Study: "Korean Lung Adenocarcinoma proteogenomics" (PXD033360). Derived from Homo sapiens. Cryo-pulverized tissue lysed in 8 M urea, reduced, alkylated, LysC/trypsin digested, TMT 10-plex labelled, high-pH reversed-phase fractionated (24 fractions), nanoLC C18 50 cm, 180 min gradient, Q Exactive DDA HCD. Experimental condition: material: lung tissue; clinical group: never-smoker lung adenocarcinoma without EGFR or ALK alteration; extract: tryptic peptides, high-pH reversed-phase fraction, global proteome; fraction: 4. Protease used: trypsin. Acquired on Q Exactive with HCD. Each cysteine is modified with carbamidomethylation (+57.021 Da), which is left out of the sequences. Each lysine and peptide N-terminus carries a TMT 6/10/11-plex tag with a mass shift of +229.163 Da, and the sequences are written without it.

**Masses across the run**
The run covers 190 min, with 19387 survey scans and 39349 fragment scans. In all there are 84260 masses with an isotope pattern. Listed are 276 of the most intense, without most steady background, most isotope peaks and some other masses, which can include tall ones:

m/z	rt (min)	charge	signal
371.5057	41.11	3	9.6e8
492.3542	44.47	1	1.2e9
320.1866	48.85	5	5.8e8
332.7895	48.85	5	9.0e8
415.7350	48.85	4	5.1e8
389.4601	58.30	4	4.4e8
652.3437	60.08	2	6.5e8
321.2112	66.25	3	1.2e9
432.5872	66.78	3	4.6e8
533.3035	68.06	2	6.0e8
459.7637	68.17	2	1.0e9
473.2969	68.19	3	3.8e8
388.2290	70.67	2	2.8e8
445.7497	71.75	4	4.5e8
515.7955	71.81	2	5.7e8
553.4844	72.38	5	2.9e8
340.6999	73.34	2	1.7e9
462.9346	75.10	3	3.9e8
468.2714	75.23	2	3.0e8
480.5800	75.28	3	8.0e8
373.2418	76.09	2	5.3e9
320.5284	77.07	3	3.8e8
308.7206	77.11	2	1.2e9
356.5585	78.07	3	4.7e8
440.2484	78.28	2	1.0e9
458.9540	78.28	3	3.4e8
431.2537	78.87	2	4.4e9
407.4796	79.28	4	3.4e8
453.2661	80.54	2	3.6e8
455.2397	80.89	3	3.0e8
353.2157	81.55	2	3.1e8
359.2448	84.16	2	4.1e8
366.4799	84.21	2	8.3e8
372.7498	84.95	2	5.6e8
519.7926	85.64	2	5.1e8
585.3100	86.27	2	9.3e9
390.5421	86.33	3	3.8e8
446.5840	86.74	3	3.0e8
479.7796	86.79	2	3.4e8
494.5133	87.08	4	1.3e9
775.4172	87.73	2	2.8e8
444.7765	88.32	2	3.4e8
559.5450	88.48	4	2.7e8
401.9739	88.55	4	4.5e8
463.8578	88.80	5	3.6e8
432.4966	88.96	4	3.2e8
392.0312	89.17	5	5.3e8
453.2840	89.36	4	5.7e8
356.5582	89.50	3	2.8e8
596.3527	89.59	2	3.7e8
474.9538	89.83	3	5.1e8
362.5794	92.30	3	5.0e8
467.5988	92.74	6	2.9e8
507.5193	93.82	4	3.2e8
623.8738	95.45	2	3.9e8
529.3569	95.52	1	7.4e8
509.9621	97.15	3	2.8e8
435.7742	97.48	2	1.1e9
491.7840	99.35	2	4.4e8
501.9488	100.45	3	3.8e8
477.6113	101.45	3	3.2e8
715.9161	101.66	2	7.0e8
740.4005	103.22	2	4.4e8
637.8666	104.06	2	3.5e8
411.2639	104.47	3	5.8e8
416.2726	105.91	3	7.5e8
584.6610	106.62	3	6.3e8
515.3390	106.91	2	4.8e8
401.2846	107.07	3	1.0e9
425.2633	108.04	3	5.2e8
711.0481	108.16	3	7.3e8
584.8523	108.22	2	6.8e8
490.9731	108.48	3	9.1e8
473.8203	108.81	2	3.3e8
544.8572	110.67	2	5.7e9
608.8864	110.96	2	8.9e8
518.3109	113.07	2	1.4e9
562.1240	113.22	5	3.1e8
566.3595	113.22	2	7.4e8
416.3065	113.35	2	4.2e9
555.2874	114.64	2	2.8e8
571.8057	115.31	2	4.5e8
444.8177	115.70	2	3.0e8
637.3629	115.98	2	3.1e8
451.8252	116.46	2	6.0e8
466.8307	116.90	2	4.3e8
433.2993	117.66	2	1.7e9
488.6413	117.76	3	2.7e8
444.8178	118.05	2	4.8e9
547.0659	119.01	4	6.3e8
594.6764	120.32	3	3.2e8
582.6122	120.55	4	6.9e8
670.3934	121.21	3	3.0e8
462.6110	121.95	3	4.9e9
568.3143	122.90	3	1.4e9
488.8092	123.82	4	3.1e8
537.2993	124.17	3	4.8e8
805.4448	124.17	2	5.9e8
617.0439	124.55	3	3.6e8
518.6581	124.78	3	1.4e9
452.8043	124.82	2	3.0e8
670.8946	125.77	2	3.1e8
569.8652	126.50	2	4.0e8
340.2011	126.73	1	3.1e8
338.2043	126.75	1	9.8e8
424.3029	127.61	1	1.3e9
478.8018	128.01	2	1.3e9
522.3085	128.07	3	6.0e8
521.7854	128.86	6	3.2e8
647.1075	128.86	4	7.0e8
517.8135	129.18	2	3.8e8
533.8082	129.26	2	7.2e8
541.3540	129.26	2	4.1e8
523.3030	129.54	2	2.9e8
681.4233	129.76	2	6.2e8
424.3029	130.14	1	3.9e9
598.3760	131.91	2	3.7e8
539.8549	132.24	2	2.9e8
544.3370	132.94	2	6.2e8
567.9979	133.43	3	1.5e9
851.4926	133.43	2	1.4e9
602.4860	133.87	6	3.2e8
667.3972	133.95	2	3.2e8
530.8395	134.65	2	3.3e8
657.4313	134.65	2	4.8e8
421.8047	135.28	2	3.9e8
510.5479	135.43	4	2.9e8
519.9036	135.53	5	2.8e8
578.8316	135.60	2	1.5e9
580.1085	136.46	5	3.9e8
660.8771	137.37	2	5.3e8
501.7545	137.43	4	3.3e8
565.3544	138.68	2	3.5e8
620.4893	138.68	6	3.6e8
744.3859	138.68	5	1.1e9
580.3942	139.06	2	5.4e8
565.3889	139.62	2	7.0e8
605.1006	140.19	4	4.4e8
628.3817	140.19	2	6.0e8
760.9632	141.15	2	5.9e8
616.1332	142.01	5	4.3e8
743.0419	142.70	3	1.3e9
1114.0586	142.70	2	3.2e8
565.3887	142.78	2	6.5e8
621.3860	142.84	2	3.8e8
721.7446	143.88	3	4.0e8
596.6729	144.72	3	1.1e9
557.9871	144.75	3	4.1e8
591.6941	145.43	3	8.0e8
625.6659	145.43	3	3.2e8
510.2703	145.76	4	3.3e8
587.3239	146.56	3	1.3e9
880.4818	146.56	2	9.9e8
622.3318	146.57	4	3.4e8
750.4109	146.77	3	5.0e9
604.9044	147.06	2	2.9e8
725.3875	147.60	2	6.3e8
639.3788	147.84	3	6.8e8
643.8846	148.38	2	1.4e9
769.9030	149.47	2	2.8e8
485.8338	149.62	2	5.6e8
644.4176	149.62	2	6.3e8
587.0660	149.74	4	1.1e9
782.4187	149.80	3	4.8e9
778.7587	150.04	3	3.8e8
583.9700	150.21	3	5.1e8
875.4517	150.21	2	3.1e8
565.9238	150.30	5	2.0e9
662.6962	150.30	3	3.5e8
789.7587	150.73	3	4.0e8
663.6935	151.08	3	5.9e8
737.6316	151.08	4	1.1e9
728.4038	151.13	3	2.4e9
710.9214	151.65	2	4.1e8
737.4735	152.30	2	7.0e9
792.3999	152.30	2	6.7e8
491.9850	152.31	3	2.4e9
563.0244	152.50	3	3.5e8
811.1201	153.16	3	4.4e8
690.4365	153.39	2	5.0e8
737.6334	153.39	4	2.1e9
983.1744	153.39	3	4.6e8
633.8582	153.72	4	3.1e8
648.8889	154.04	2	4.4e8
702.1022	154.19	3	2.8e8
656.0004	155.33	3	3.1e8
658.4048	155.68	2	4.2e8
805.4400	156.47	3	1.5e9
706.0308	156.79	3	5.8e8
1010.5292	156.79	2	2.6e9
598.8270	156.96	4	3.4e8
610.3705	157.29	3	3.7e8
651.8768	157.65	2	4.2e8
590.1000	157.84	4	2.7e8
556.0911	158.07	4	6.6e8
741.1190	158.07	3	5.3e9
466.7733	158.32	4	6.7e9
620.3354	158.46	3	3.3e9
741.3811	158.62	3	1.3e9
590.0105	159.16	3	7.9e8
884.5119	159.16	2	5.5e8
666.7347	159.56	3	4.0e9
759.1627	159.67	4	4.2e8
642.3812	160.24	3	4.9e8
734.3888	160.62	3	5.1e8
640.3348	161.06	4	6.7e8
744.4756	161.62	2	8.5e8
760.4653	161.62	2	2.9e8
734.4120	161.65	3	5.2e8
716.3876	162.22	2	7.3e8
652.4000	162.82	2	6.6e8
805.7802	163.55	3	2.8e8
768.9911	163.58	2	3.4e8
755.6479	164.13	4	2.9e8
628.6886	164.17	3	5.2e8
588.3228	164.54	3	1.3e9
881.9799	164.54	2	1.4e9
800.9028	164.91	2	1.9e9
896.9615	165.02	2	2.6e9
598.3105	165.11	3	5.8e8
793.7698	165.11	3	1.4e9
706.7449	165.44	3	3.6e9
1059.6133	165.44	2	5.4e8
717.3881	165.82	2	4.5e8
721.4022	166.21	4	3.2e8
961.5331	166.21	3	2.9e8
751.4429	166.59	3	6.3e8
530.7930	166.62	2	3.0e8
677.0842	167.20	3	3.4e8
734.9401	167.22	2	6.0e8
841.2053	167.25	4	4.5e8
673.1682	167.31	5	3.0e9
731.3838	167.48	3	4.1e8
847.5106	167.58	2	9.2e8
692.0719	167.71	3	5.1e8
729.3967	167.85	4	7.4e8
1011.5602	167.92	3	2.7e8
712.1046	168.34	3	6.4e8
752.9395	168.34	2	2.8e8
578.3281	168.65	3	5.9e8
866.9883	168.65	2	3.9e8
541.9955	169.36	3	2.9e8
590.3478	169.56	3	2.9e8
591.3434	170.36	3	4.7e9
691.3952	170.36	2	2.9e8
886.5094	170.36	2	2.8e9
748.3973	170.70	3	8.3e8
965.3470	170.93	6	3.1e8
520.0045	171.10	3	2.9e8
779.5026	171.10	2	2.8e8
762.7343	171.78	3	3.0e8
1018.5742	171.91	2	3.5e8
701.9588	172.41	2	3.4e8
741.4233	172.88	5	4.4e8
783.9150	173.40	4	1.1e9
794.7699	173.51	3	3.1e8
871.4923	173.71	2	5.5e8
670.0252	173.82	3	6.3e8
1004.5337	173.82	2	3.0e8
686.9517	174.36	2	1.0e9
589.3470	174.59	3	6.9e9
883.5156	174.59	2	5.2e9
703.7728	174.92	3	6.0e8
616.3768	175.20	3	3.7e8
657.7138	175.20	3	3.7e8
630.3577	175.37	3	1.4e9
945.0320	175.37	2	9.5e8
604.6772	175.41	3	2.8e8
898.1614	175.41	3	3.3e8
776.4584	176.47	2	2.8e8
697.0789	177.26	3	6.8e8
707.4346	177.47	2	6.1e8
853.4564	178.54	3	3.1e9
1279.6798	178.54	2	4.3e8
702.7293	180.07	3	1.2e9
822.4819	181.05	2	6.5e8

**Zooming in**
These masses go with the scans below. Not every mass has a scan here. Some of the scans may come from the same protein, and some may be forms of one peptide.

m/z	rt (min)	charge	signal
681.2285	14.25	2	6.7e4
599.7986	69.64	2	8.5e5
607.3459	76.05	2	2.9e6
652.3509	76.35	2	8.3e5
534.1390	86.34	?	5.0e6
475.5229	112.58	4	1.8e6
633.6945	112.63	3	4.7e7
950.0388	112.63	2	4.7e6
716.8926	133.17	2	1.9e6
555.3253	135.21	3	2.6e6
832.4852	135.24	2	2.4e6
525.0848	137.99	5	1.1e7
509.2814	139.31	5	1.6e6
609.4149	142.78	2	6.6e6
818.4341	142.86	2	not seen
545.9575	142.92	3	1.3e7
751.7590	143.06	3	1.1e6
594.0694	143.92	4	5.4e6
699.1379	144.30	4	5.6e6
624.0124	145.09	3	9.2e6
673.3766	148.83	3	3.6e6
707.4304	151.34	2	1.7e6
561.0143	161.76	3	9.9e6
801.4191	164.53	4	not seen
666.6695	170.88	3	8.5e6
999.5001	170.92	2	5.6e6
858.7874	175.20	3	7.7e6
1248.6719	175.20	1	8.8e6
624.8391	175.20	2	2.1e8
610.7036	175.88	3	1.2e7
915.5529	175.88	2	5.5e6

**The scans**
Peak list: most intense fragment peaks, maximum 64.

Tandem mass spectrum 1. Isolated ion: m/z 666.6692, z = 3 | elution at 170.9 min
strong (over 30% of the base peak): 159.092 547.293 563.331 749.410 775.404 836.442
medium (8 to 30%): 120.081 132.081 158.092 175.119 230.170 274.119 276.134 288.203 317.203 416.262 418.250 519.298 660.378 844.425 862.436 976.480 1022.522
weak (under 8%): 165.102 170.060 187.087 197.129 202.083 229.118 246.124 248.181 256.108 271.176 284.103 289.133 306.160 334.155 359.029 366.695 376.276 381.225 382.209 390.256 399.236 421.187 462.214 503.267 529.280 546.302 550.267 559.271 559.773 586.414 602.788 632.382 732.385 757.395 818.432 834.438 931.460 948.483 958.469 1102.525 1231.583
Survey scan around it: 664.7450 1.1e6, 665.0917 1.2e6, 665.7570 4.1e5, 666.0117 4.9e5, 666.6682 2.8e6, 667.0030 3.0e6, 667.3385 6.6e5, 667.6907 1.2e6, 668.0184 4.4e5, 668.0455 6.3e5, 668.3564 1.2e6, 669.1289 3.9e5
Annotation:
ion	m/z
y1+	175.119
y2+	288.203
y3+	416.262
y4+	563.331
y5+	749.410
y6+	836.442
y7+	1022.522
b1+	317.203
b2+	418.250
b3+	547.293
b4+	660.378
b5+	775.404
b6+	862.436
b7+	976.480
y1-NH3+	158.092
y2-NH3+	271.176
y3-NH3+	399.236
y4-NH3+	546.302
y5-NH3+	732.385
y5-NH3++	366.695
y6-H2O+	818.432
b3-H2O+	529.280
b5-H2O+	757.395
b6-H2O+	844.425
b7-H2O+	958.469
b9-H2O+	1231.583
a2+	390.256
a3+	519.298
a4+	632.382
a6+	834.438
a7+	948.483
internal-SN	202.083
internal-LD	229.118
internal-WS-CO	246.124
internal-WS-H2O	256.108
internal-WS	274.119
internal-FQ	276.134
internal-WF-CO	306.160
internal-WF	334.155
internal-SWF	421.187
internal-WFQ	462.214
F immonium	120.081
W immonium	159.092
intact tag	230.170
Shortlist: {"STELDSNWSWFQLR": 0.99}
Source protein: ADP-ribosylation factor GTPase-activating protein 3 (ARFGAP3, Q9NP61)

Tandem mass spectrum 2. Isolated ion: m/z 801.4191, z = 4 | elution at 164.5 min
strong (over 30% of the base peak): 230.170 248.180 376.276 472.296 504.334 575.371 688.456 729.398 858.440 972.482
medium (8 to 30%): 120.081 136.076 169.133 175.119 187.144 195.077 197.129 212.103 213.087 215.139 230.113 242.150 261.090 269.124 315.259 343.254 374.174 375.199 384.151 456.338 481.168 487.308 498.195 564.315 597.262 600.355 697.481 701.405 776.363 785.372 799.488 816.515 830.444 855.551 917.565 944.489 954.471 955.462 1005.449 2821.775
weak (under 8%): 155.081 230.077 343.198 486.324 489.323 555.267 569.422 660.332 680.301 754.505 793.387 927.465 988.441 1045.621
Annotation:
ion	m/z
y1+	376.276
y2+	504.334
y3+	575.371
y4+	688.456
y5+	816.515
y6+	917.565
y7+	1045.621
b1+	343.254
b2+	472.296
b3+	600.355
b4+	729.398
b5+	858.440
b6+	972.482
y2-H2O+	486.324
y2-NH3+	487.308
y5-NH3+	799.488
b6-H2O+	954.471
b6-NH3+	955.462
a1+	315.259
a4+	701.405
a5+	830.444
a6+	944.489
internal-PG	155.081
internal-TI-CO	187.144
internal-TI-H2O	197.129
internal-NP	212.103
internal-TI	215.139
internal-ND	230.077
internal-QT	230.113
internal-LQ	242.150
internal-ME	261.090
internal-NPG	269.124
internal-LQT	343.198
internal-IME	374.174
internal-PGND	384.151
internal-PGNDN	498.195
internal-PGNDNV	597.262
intact tag	230.170
Shortlist: {"LEQEENPGNDNVTIMELQTQLAQK picked at isotope +2": 0.90, "LEQEENPGN[+0.9840]DNVTIMELQTQLAQK picked at isotope +1": 0.05}
The 1 Da shift has two readings: isotope or deamidation.
Source protein: Golgin subfamily A member 4 (GOLGA4, Q13439)

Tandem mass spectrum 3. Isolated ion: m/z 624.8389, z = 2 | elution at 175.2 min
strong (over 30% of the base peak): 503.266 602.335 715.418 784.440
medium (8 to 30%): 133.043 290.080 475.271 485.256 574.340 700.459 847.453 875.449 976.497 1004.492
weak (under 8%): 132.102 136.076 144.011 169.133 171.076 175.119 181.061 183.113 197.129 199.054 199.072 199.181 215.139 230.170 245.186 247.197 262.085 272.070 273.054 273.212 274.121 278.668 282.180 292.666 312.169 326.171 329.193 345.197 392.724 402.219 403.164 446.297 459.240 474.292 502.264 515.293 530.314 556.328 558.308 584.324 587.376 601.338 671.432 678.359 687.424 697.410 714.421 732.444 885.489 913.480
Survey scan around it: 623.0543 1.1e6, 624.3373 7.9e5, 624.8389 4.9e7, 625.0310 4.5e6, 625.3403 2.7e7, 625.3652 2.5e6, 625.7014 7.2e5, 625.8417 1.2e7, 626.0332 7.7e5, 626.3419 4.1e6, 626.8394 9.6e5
Annotation:
ion	m/z
y1+	132.102
y2+	245.186
y7+	847.453
b1+	345.197
b2+	402.219
b3+	503.266
b4+	602.335
b5+	715.418
b6+	875.449
b7+	1004.492
b3-H2O+	485.256
b4-H2O+	584.324
b5-H2O+	697.410
a3+	475.271
a4+	574.340
a5+	687.424
a7+	976.497
internal-CE-CO	262.085
internal-CE-H2O	272.070
internal-LC	274.121
internal-CE	290.080
internal-LCE	403.164
C(cam) immonium	133.043
intact tag	230.170
Shortlist: {"DGTVLCELI": 0.99}
Source protein: Transgelin-2 (TAGLN2, P37802)

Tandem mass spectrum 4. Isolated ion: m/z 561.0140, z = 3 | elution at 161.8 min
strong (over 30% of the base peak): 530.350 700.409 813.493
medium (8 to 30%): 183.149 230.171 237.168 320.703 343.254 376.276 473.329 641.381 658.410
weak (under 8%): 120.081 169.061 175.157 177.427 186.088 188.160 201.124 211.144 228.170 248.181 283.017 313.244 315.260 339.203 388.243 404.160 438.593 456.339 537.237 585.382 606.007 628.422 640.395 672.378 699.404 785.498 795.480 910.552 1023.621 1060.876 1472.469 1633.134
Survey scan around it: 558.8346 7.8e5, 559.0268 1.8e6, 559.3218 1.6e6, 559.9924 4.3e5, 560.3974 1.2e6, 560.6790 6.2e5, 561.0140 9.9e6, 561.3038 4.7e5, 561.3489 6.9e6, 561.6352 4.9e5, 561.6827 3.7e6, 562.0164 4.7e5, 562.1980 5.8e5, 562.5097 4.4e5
Annotation:
ion	m/z
y1+	376.276
y2+	473.329
y2++	237.168
y3+	530.350
y4+	658.410
b1+	343.254
b2+	456.339
b3+	585.382
b4+	700.409
b5+	813.493
b6+	910.552
b7+	1023.621
y4-H2O+	640.395
y4-NH3+	641.381
b5-H2O+	795.480
a1+	315.260
a5+	785.498
internal-LP-CO	183.149
internal-QG	186.088
internal-LP	211.144
internal-PIQ	339.203
intact tag	230.171
Shortlist: {"ILEDLPIQGPK": 0.99}
Source protein: Spatacsin (SPG11, Q96JI7)

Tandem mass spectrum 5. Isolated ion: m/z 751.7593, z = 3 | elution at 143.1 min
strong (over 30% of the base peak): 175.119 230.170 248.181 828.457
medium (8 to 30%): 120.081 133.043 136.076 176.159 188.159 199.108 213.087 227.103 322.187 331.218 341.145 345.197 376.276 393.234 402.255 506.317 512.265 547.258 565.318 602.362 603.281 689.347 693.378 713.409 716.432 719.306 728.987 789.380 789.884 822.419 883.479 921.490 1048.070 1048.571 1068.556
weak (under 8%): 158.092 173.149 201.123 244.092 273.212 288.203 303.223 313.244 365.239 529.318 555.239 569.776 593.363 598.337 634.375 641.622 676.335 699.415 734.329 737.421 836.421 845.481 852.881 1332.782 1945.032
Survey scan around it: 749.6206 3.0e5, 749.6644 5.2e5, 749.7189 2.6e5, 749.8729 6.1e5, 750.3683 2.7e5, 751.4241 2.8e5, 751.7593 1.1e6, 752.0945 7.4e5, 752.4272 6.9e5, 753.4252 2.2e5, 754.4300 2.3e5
Annotation:
ion	m/z
y1+	175.119
y2+	288.203
y5+	602.362
y7+	828.457
y8++	593.363
y9+	1332.782
y10++	716.432
b1+	331.218
b2+	402.255
b3+	565.318
b4+	693.378
b5+	822.419
b6+	921.490
b7+	1068.556
b8++	713.409
b11++	883.479
y1-NH3+	158.092
a1+	303.223
internal-PEN	341.145
F immonium	120.081
Y immonium	136.076
intact tag	230.170
Shortlist: {"TAYQEVFKPENISLR": 0.99}
Source protein: Nonsense-mediated mRNA decay factor SMG5 (SMG5, Q9UPR3)

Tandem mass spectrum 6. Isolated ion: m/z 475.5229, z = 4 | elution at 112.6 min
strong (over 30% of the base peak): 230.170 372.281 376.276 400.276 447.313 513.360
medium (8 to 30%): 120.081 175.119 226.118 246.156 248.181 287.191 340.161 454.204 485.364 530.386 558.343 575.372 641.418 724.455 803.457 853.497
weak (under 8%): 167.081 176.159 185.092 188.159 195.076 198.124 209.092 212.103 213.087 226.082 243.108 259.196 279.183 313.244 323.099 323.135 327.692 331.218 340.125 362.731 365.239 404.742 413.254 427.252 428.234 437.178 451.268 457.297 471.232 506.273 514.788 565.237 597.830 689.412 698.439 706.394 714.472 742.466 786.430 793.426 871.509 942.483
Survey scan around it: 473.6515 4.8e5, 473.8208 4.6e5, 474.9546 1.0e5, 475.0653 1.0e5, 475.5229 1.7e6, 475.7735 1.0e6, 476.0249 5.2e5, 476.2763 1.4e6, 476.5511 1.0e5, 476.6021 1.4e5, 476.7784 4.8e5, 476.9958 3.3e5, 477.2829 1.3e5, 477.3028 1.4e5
Annotation:
ion	m/z
y1+	376.276
y2+	447.313
y3+	575.372
y4+	689.412
y5+	803.457
y7++	514.788
b1+	287.191
b2+	400.276
b3+	513.360
b4+	641.418
b5+	742.466
b6+	871.509
y3-NH3+	558.343
y5-NH3+	786.430
y7-NH3++	506.273
b5-H2O+	724.455
b6-H2O+	853.497
a1+	259.196
a2+	372.281
a3+	485.364
a5+	714.472
internal-PQ-CO	198.124
internal-PQ	226.118
internal-QN	243.108
internal-PQN	340.161
internal-PQNN	454.204
intact tag	230.170
Shortlist: {"GLLQTEPQNNQAK": 0.99}
Source protein: Mitochondrial fission 1 protein (FIS1, Q9Y3D6)

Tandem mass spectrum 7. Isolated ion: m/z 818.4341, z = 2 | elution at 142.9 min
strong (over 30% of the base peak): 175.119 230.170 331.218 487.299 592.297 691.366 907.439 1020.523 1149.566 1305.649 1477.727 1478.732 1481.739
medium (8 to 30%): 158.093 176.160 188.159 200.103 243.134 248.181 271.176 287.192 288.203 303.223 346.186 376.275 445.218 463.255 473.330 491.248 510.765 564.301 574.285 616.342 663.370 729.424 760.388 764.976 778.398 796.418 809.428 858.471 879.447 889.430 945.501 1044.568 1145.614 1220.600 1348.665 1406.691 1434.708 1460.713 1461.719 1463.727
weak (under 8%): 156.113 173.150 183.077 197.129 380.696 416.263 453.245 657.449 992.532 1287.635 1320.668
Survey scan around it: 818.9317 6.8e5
Annotation:
ion	m/z
y1+	175.119
y2+	288.203
y3+	416.263
y4+	487.299
y5+	616.342
y6+	729.424
y7+	858.471
y8+	945.501
y9+	1044.568
y10+	1145.614
y11+	1305.649
b1+	331.218
b2+	491.248
b3+	592.297
b4+	691.366
b5+	778.398
b6+	907.439
b7+	1020.523
b8+	1149.566
b9+	1220.600
b10+	1348.665
y1-NH3+	158.093
y2-NH3+	271.176
y11-H2O+	1287.635
b3-H2O+	574.285
b5-H2O+	760.388
b6-H2O+	889.430
a1+	303.223
a2+	463.255
a3+	564.301
a4+	663.370
a6+	879.447
a7+	992.532
a10+	1320.668
parent-H2O++	809.428
internal-AQ	200.103
internal-EL	243.134
intact tag	230.170
Shortlist: {"TCTVSELEAQLR": 0.99}
Source protein: Golgin subfamily A member 4 (GOLGA4, Q13439)

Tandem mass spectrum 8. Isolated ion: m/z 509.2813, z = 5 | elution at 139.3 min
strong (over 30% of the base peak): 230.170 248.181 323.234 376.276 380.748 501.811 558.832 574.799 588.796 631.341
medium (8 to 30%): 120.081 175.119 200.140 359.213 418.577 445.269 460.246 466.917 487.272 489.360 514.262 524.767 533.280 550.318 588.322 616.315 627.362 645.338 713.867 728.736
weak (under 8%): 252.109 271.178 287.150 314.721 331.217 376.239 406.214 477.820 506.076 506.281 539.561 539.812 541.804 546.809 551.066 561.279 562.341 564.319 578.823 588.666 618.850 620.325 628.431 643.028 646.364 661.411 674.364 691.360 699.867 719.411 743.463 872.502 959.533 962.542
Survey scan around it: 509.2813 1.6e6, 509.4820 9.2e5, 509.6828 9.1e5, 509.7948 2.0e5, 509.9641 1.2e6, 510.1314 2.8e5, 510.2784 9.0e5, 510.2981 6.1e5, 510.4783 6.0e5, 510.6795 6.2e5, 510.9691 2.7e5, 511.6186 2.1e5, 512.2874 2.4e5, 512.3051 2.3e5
Annotation:
ion	m/z
y1+	376.276
y2+	489.360
y3++	323.234
y4++	380.748
y5++	445.269
y6++	501.811
y7++	558.832
y8++	627.362
y8+++	418.577
y13+++	643.028
y15+++	728.736
b1+	359.213
b2+	487.272
b3+	616.315
b5++	460.246
b6++	524.767
b7++	588.796
b8++	645.338
b9++	713.867
b10+++	514.262
y3-NH3+	628.431
y3-NH3++	314.721
y4-NH3+	743.463
y5-NH3+	872.502
y7-NH3++	550.318
y8-NH3++	618.850
a1+	331.217
a3+	588.322
internal-HN	252.109
internal-QEFR	561.279
F immonium	120.081
intact tag	230.170
Shortlist: {"EQEFREQIHNLEDRLK": 0.99}
Source protein: Golgin subfamily A member 4 (GOLGA4, Q13439)

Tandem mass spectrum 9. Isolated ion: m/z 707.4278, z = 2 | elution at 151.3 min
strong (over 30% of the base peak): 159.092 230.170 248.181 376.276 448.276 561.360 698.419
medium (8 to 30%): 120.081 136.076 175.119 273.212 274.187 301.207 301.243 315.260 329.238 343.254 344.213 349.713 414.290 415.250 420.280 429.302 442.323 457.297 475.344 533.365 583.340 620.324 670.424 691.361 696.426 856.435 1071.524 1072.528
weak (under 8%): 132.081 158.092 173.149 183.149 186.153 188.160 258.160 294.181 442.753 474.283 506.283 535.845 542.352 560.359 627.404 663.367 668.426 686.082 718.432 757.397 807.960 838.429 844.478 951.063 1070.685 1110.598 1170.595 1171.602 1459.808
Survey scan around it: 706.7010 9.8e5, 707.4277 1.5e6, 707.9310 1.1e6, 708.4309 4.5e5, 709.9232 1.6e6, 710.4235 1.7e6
Annotation:
ion	m/z
y1+	376.276
y5+	844.478
b1+	344.213
b2+	457.297
b4+	627.404
a2+	429.302
parent-H2O++	698.419
F immonium	120.081
Y immonium	136.076
intact tag	230.170
Shortlist: {"NIIGFYTK": 0.90}
Source protein: Intraflagellar transport protein 140 homolog (IFT140, Q96RY7)

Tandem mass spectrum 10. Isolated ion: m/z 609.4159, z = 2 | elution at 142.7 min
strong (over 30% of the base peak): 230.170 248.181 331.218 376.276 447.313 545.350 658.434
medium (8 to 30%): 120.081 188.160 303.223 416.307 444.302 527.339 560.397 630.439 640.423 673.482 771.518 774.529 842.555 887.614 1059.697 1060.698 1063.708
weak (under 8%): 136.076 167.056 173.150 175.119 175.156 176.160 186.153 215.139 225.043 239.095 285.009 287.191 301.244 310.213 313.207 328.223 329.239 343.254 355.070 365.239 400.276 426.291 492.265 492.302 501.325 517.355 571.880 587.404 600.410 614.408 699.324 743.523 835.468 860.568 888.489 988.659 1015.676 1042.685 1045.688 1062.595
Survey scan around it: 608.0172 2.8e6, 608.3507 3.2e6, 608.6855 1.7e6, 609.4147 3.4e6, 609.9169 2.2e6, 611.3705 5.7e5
Annotation:
ion	m/z
y1+	376.276
y2+	447.313
y3+	560.397
y4+	673.482
y5+	774.529
y6+	887.614
b1+	331.218
b2+	444.302
b3+	545.350
b4+	658.434
b5+	771.518
b6+	842.555
b2-H2O+	426.291
b3-H2O+	527.339
b4-H2O+	640.423
a1+	303.223
a2+	416.307
a3+	517.355
a4+	630.439
a5+	743.523
parent-H2O++	600.410
internal-LT	215.139
internal-LTL-H2O	310.213
internal-LTL	328.223
intact tag	230.170
Shortlist: {"TLTLIAK": 0.99}
Source protein: RAS protein activator like-3 (RASAL3, Q86YV0) (or a close relative)

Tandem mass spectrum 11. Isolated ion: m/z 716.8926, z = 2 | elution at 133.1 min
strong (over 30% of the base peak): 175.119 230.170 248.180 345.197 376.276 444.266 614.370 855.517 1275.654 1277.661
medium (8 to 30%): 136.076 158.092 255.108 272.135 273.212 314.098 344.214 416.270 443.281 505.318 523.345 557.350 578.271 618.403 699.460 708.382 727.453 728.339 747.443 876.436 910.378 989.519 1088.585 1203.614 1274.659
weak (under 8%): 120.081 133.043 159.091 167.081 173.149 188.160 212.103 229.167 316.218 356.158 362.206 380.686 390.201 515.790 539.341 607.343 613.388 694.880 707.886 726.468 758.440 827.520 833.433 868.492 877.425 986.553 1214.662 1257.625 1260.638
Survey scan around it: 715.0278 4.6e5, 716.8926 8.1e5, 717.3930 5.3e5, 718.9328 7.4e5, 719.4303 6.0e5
Annotation:
ion	m/z
y1+	175.119
y5+	578.271
y8+	876.436
y9+	989.519
y10+	1088.585
b1+	345.197
b2+	444.266
b3+	557.350
b4+	614.370
b5+	727.453
b6+	855.517
b7+	986.553
y1-NH3+	158.092
y2-NH3+	272.135
b3-H2O+	539.341
a2+	416.270
a5+	699.460
a6+	827.520
parent-H2O++	707.886
parent-NH3++	708.382
intact tag	230.170
Shortlist: {"N[+0.9840]VIGLQMGTNR": 0.99}
Source protein: Transgelin-2 (TAGLN2, P37802)

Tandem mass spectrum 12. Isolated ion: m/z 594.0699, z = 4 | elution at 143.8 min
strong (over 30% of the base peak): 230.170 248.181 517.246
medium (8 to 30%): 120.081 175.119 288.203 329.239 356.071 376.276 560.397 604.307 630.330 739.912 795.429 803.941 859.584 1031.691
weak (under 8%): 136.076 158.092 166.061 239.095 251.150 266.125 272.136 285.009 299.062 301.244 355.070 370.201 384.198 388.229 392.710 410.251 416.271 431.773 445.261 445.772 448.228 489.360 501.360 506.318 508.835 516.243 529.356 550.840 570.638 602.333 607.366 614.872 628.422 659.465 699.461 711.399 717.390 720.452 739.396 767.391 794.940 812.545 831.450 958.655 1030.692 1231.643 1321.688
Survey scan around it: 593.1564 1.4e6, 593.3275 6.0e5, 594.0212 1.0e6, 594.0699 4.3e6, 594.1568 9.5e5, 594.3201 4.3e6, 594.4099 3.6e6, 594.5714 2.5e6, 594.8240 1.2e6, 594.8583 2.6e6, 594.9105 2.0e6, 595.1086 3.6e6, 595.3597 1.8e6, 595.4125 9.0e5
Annotation: none made
Shortlist: unknown

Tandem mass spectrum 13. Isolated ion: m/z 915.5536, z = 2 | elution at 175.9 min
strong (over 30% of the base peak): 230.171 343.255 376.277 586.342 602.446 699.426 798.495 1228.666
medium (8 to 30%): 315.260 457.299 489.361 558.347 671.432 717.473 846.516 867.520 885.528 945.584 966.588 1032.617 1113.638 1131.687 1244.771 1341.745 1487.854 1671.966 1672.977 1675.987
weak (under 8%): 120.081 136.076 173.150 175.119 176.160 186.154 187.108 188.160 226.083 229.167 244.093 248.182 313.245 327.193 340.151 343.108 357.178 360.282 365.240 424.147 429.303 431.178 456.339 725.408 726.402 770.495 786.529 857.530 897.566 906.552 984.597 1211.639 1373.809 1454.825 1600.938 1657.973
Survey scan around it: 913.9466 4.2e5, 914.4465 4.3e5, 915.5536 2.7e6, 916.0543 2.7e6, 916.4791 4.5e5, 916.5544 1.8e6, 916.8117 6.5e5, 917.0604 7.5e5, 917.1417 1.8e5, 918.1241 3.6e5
Annotation:
ion	m/z
y1+	376.277
y2+	489.361
y3+	602.446
y4+	717.473
y5+	846.516
y6+	945.584
y7+	1032.617
y8+	1131.687
y9+	1244.771
y10+	1373.809
y11+	1487.854
b1+	343.255
b2+	457.299
b3+	586.342
b4+	699.426
b5+	798.495
b6+	885.528
b7+	984.597
b8+	1113.638
b9+	1228.666
b10+	1341.745
b11+	1454.825
b6-H2O+	867.520
b7-H2O+	966.588
b9-NH3+	1211.639
a1+	315.260
a2+	429.303
a3+	558.347
a4+	671.432
a5+	770.495
a6+	857.530
parent-H2O++	906.552
internal-VS	187.108
internal-NE-H2O	226.083
internal-NE	244.093
internal-NEL	357.178
internal-SVED	431.178
intact tag	230.171
Shortlist: {"LNELVSVEDLLK": 0.99}
Source protein: Mitochondrial fission 1 protein (FIS1, Q9Y3D6)

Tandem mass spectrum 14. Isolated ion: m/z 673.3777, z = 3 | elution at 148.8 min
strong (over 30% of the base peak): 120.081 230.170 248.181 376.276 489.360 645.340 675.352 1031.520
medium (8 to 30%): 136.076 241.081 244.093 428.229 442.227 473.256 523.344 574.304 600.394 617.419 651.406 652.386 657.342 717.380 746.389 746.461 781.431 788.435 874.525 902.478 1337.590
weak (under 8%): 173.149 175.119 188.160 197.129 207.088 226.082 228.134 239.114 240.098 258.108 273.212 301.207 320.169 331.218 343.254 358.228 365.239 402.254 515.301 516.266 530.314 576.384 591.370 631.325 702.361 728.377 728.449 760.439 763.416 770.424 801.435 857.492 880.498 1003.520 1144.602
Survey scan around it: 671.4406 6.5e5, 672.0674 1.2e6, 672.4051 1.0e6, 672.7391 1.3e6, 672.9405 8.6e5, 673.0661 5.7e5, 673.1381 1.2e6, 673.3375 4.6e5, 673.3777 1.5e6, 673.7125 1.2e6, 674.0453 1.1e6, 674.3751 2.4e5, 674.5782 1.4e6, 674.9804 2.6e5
Annotation:
ion	m/z
y1+	376.276
y2+	489.360
y3+	617.419
y4+	746.461
y5+	874.525
b1+	358.228
b2+	473.256
b3+	574.304
b4+	675.352
b5+	788.435
b6+	902.478
b7+	1031.520
b8+	1144.602
y3-NH3+	600.394
y4-H2O+	728.449
y5-NH3+	857.492
b4-H2O+	657.342
b5-H2O+	770.424
a5+	760.439
a7+	1003.520
internal-NE-H2O	226.082
internal-LN	228.134
internal-QE-H2O	240.098
internal-NE	244.093
internal-QE	258.108
intact tag	230.170
Shortlist: {"QDTTLNELQEQLK": 0.99}
Source protein: Golgin subfamily A member 4 (GOLGA4, Q13439)

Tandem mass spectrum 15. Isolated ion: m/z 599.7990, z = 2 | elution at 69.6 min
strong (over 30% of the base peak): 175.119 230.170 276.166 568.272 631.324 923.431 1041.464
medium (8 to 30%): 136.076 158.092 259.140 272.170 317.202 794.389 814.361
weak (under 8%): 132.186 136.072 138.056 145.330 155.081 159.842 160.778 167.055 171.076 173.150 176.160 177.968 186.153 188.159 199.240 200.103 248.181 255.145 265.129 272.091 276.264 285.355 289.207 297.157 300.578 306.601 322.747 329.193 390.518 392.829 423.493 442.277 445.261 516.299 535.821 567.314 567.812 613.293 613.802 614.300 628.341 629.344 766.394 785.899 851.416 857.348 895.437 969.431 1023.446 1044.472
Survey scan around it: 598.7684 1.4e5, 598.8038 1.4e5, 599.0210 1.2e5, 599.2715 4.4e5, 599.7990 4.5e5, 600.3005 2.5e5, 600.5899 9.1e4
Annotation:
ion	m/z
y1+	175.119
y2+	276.166
y4+	568.272
b1+	317.202
b2+	445.261
b3+	516.299
b4+	631.324
b5+	794.389
b6+	923.431
y1-NH3+	158.092
y2-NH3+	259.140
b4-NH3+	614.300
a1+	289.207
a5+	766.394
a6+	895.437
internal-QA	200.103
Y immonium	136.076
intact tag	230.170
Shortlist: {"SQADYETR": 0.99}
Source protein: ADP-ribosylation factor GTPase-activating protein 3 (ARFGAP3, Q9NP61)

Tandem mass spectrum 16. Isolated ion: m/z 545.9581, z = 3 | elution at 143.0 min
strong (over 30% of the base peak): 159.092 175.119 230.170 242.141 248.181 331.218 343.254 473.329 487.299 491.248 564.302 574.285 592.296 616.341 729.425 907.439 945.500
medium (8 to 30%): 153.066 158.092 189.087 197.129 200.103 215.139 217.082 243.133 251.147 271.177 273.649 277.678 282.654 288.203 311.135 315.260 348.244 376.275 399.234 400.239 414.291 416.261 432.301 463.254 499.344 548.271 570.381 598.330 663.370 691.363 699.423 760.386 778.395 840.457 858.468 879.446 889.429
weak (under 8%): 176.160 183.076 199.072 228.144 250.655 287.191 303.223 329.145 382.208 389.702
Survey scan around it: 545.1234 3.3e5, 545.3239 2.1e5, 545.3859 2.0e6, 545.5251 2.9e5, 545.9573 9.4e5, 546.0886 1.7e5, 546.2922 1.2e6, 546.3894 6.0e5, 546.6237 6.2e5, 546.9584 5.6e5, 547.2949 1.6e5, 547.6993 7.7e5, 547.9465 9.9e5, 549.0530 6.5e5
Same neutral mass as scan 7, in a different charge state and at about the same time. The peaks in common include that scan's y1+, y2+, y3+, y4+, y5+, y6+, y7+ and y8+.
Annotation:
ion	m/z
y1+	175.119
y2+	288.203
y3+	416.261
y4+	487.299
y5+	616.341
y6+	729.425
y7+	858.468
y8+	945.500
b1+	331.218
b2+	491.248
b3+	592.296
b4+	691.363
b5+	778.395
b6+	907.439
y1-NH3+	158.092
y2-NH3+	271.177
y3-NH3+	399.234
y5-H2O+	598.330
y7-H2O+	840.457
b3-H2O+	574.285
b5-H2O+	760.386
b6-H2O+	889.429
a1+	303.223
a2+	463.254
a3+	564.302
a4+	663.370
a6+	879.446
internal-SE-CO	189.087
internal-SE-H2O	199.072
internal-AQ	200.103
internal-EL-CO	215.139
internal-SE	217.082
internal-EL	243.133
internal-EAQ-H2O	311.135
internal-EAQ	329.145
intact tag	230.170
Shortlist: {"TCTVSELEAQLR": 0.99}
Source protein: Golgin subfamily A member 4 (GOLGA4, Q13439)

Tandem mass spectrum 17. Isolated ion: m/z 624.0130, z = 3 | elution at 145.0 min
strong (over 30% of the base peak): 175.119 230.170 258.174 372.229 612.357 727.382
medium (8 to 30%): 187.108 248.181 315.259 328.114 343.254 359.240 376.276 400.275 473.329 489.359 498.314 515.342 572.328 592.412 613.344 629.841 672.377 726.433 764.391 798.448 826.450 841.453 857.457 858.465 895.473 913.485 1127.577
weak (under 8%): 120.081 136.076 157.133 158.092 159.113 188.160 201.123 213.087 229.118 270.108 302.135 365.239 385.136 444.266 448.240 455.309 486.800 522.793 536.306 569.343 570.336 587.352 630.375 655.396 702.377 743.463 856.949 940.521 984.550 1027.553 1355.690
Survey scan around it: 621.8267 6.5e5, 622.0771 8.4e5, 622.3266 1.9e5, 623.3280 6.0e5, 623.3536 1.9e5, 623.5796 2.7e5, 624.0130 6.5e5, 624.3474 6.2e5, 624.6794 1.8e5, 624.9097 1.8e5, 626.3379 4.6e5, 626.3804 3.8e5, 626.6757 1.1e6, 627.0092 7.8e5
Annotation:
ion	m/z
y1+	175.119
y4+	515.342
y4++	258.174
y6++	372.229
y9++	522.793
y10++	572.328
y11++	629.841
y14++	764.391
b1+	343.254
b2+	400.275
b4+	612.357
b5+	727.382
b6+	826.450
b7+	913.485
b9+	1127.577
b11+	1355.690
y1-NH3+	158.092
y4-NH3+	498.314
y5-NH3+	613.344
y7-NH3+	841.453
y8-NH3+	940.521
y9-NH3+	1027.553
b7-H2O+	895.473
a1+	315.259
internal-VS-CO	159.113
internal-VS	187.108
internal-DI-CO	201.123
internal-PD	213.087
internal-DI	229.118
internal-GPD	270.108
internal-DVS	302.135
internal-PDD	328.114
internal-GPDD	385.136
intact tag	230.170
Shortlist: {"LGPDDVSVDIDAIRR": 0.99}
Source protein: Ubiquitin-protein ligase E3A (UBE3A, Q05086)

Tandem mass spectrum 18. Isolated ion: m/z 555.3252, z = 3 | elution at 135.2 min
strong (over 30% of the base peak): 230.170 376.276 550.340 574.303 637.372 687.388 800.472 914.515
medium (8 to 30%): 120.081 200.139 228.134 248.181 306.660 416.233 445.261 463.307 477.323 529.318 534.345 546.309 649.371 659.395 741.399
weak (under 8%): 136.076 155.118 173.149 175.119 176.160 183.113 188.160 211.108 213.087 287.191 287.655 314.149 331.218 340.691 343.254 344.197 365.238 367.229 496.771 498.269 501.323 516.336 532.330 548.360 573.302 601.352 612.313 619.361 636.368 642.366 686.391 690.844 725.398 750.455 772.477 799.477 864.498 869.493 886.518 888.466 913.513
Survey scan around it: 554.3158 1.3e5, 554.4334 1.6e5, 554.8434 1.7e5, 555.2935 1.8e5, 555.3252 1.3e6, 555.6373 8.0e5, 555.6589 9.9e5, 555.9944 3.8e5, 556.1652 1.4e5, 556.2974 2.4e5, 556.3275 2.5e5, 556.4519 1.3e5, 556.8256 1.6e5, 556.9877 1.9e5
Annotation:
ion	m/z
y1+	376.276
y2+	463.307
y3+	550.340
y4+	637.372
y5+	750.455
y6+	864.498
b1+	331.218
b2+	445.261
b3+	574.303
b4+	687.388
b5+	800.472
b6+	914.515
y3-H2O+	532.330
y4-H2O+	619.361
y9-H2O++	601.352
a3+	546.309
a4+	659.395
a5+	772.477
a6+	886.518
internal-IN-CO	200.139
internal-IN	228.134
intact tag	230.170
Shortlist: {"TNELINISSSK": 0.99}
Source protein: Golgin subfamily A member 4 (GOLGA4, Q13439)

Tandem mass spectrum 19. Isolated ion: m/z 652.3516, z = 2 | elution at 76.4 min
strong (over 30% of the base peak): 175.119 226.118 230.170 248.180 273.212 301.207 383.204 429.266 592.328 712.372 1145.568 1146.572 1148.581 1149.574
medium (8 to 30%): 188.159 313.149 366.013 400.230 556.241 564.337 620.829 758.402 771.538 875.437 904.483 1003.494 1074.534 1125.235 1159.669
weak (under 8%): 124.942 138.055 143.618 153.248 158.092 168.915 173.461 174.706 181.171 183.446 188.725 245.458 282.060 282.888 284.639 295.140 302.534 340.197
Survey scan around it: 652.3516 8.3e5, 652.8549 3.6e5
Annotation:
ion	m/z
y1+	175.119
y3+	400.230
y6+	712.372
y7+	875.437
y8+	1003.494
b1+	301.207
b2+	429.266
b3+	592.328
y1-NH3+	158.092
y3-NH3+	383.204
b5-H2O+	758.402
a1+	273.212
a3+	564.337
internal-QP	226.118
internal-PSQ-H2O	295.140
internal-PSQ	313.149
intact tag	230.170
Shortlist: {"AQYPSQPQR": 0.99}
Source protein: Nuclear receptor subfamily 2 group F member 6 (NR2F6, P10588)

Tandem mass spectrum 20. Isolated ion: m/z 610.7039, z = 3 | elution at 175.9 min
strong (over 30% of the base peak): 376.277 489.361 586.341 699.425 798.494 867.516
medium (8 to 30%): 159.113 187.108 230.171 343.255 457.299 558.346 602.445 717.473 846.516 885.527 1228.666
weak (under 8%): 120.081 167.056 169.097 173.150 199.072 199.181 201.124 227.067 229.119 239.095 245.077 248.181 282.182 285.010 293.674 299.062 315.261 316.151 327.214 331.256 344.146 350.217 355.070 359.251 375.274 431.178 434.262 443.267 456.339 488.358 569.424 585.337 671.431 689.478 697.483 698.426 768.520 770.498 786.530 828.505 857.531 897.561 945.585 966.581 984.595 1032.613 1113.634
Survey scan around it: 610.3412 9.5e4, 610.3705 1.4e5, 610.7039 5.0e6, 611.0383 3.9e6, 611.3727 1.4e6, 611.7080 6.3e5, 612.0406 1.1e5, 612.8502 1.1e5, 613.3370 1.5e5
Same neutral mass as scan 13, at another charge and at about the same time. Shared peaks include scan 13's b9+, y1+, y2+, y3+, y4+, y5+, y6+ and y7+.
Annotation:
ion	m/z
y1+	376.277
y2+	489.361
y3+	602.445
y4+	717.473
y5+	846.516
y6+	945.585
y7+	1032.613
b1+	343.255
b2+	457.299
b3+	586.341
b4+	699.425
b5+	798.494
b6+	885.527
b7+	984.595
b8+	1113.634
b9+	1228.666
y1-NH3+	359.251
y5-H2O+	828.505
b6-H2O+	867.516
b7-H2O+	966.581
a1+	315.261
a3+	558.346
a4+	671.431
a5+	770.498
a6+	857.531
internal-VS-CO	159.113
internal-VS-H2O	169.097
internal-VS	187.108
internal-VE-CO	201.124
internal-ED-H2O	227.067
internal-VE	229.119
internal-ED	245.077
internal-SVE	316.151
internal-VED	344.146
internal-SVED	431.178
intact tag	230.171
Shortlist: {"LNELVSVEDLLK": 0.99}
Source protein: Mitochondrial fission 1 protein (FIS1, Q9Y3D6)

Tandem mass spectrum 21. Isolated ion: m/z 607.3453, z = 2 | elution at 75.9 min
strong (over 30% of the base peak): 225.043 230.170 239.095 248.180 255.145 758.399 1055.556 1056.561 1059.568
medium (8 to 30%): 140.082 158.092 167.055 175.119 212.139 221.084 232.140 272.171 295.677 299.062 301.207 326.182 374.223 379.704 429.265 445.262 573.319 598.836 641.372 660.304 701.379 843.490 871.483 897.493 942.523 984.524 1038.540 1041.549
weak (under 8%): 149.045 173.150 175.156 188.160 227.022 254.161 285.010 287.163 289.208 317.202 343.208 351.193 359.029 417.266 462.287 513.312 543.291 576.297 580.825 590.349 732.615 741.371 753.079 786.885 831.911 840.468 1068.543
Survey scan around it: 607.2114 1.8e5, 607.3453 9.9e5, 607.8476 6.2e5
Annotation:
ion	m/z
y1+	175.119
y2+	272.171
y3+	343.208
y5+	513.312
y6+	641.372
y8+	840.468
y9+	897.493
b1+	317.202
b2+	374.223
b3+	445.262
b4+	573.319
b5+	701.379
b6+	758.399
b7+	871.483
b8+	942.523
y1-NH3+	158.092
y2-H2O+	254.161
y2-NH3+	255.145
y3-NH3+	326.182
b6-NH3+	741.371
a1+	289.208
a3+	417.266
a7+	843.490
parent-NH3++	598.836
intact tag	230.170
Shortlist: {"SGAQQGLAPR": 0.99}
Source protein: Coiled-coil domain-containing protein 9B (CCDC9B, Q6ZUT6)

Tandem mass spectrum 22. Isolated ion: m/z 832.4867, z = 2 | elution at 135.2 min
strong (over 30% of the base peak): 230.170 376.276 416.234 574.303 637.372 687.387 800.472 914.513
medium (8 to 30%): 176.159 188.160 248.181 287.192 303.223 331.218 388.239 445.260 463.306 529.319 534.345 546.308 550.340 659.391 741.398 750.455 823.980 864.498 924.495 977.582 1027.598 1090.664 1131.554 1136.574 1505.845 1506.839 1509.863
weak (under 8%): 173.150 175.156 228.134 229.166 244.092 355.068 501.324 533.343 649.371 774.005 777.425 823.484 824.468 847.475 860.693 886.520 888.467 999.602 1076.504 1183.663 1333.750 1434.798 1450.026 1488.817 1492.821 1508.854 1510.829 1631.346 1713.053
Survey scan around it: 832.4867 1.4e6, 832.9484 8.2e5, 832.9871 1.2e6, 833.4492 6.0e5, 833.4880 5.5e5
Same neutral mass as scan 18, at another charge and at about the same time. The peaks in common include scan 18's b5+, b6+, y1+, y2+, y3+, y4+, y5+ and y6+.
Annotation:
ion	m/z
y1+	376.276
y2+	463.306
y3+	550.340
y4+	637.372
y5+	750.455
y6+	864.498
y7+	977.582
y8+	1090.664
y10+	1333.750
b1+	331.218
b2+	445.260
b3+	574.303
b4+	687.387
b5+	800.472
b6+	914.513
b7+	1027.598
y6-NH3+	847.475
a1+	303.223
a3+	546.308
a4+	659.391
a6+	886.520
a7+	999.602
parent-H2O++	823.484
internal-IN	228.134
internal-NE	244.092
intact tag	230.170
Shortlist: {"TNELINISSSK": 0.99}
Source protein: Golgin subfamily A member 4 (GOLGA4, Q13439)
Probable co-eluting peptide: GELPDFQDGTK, 2+, precursor 832.95. Ions: b2+ 416.234, b3+ 529.319, y3+ 534.345, y4+ 649.371, b5+ 741.398, y5+ 777.425, b6+ 888.467, y6+ 924.495, b8+ 1131.554, y8+ 1136.574

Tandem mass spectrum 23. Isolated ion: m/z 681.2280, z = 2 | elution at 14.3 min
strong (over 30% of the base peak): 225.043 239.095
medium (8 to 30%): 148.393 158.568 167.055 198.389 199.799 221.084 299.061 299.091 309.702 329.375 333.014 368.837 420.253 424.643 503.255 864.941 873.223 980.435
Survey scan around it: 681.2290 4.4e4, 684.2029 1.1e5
Annotation: none made
Shortlist: no reliable match

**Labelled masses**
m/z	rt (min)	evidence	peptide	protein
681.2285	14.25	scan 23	unassigned	-
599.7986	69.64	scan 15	SQADYETR	ARFGAP3
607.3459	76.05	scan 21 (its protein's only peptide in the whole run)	SGAQQGLAPR	CCDC9B (rests on one peptide)
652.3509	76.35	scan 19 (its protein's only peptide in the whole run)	AQYPSQPQR	NR2F6 (rests on one peptide)
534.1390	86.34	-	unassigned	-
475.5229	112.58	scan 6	GLLQTEPQNNQAK	FIS1
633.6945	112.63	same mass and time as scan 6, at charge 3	GLLQTEPQNNQAK	FIS1
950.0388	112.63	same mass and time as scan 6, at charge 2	GLLQTEPQNNQAK	FIS1
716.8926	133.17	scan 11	N[+0.9840]VIGLQMGTNR	TAGLN2
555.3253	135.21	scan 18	TNELINISSSK	GOLGA4
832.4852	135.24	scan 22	TNELINISSSK	GOLGA4
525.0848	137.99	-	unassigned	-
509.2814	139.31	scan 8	EQEFREQIHNLEDRLK	GOLGA4
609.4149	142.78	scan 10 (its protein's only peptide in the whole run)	TLTLIAK	RASAL3 (or a close relative) (rests on one peptide)
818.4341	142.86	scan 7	TCTVSELEAQLR	GOLGA4
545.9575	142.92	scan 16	TCTVSELEAQLR	GOLGA4
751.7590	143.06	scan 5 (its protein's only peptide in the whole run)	TAYQEVFKPENISLR	SMG5 (rests on one peptide)
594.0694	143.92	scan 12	unassigned	-
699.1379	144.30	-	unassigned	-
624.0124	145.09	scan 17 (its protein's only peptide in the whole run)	LGPDDVSVDIDAIRR	UBE3A (rests on one peptide)
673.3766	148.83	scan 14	QDTTLNELQEQLK	GOLGA4
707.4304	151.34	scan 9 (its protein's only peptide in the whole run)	NIIGFYTK	IFT140 (rests on one peptide)
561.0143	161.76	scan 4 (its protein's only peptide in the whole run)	ILEDLPIQGPK	SPG11 (rests on one peptide)
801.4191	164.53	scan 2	LEQEENPGNDNVTIMELQTQLAQK picked at isotope +2	GOLGA4
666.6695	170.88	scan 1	STELDSNWSWFQLR	ARFGAP3
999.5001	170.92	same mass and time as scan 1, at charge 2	STELDSNWSWFQLR	ARFGAP3
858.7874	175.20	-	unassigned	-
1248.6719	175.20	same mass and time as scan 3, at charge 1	DGTVLCELI	TAGLN2
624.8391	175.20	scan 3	DGTVLCELI	TAGLN2
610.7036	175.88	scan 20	LNELVSVEDLLK	FIS1
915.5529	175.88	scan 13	LNELVSVEDLLK	FIS1

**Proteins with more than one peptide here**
- Scans 1 and 15: 2 peptides of ADP-ribosylation factor GTPase-activating protein 3 (ARFGAP3, Q9NP61). These scans cover residues 64-77 and 437-444 of its 516 residues.
- Scans 2, 7, 8, 14, 16, 18 and 22: 5 peptides of Golgin subfamily A member 4 (GOLGA4, Q13439). These scans cover residues 1104-1116, 1232-1242, 1268-1279, 2092-2115 and 2126-2141 of its 2230 residues.
- Scans 3 and 11: 2 peptides of Transgelin-2 (TAGLN2, P37802). These scans cover residues 58-66 and 172-182 of its 199 residues.
- Scans 6, 13 and 20: 2 peptides of Mitochondrial fission 1 protein (FIS1, Q9Y3D6). These scans cover residues 5-16 and 96-108 of its 152 residues.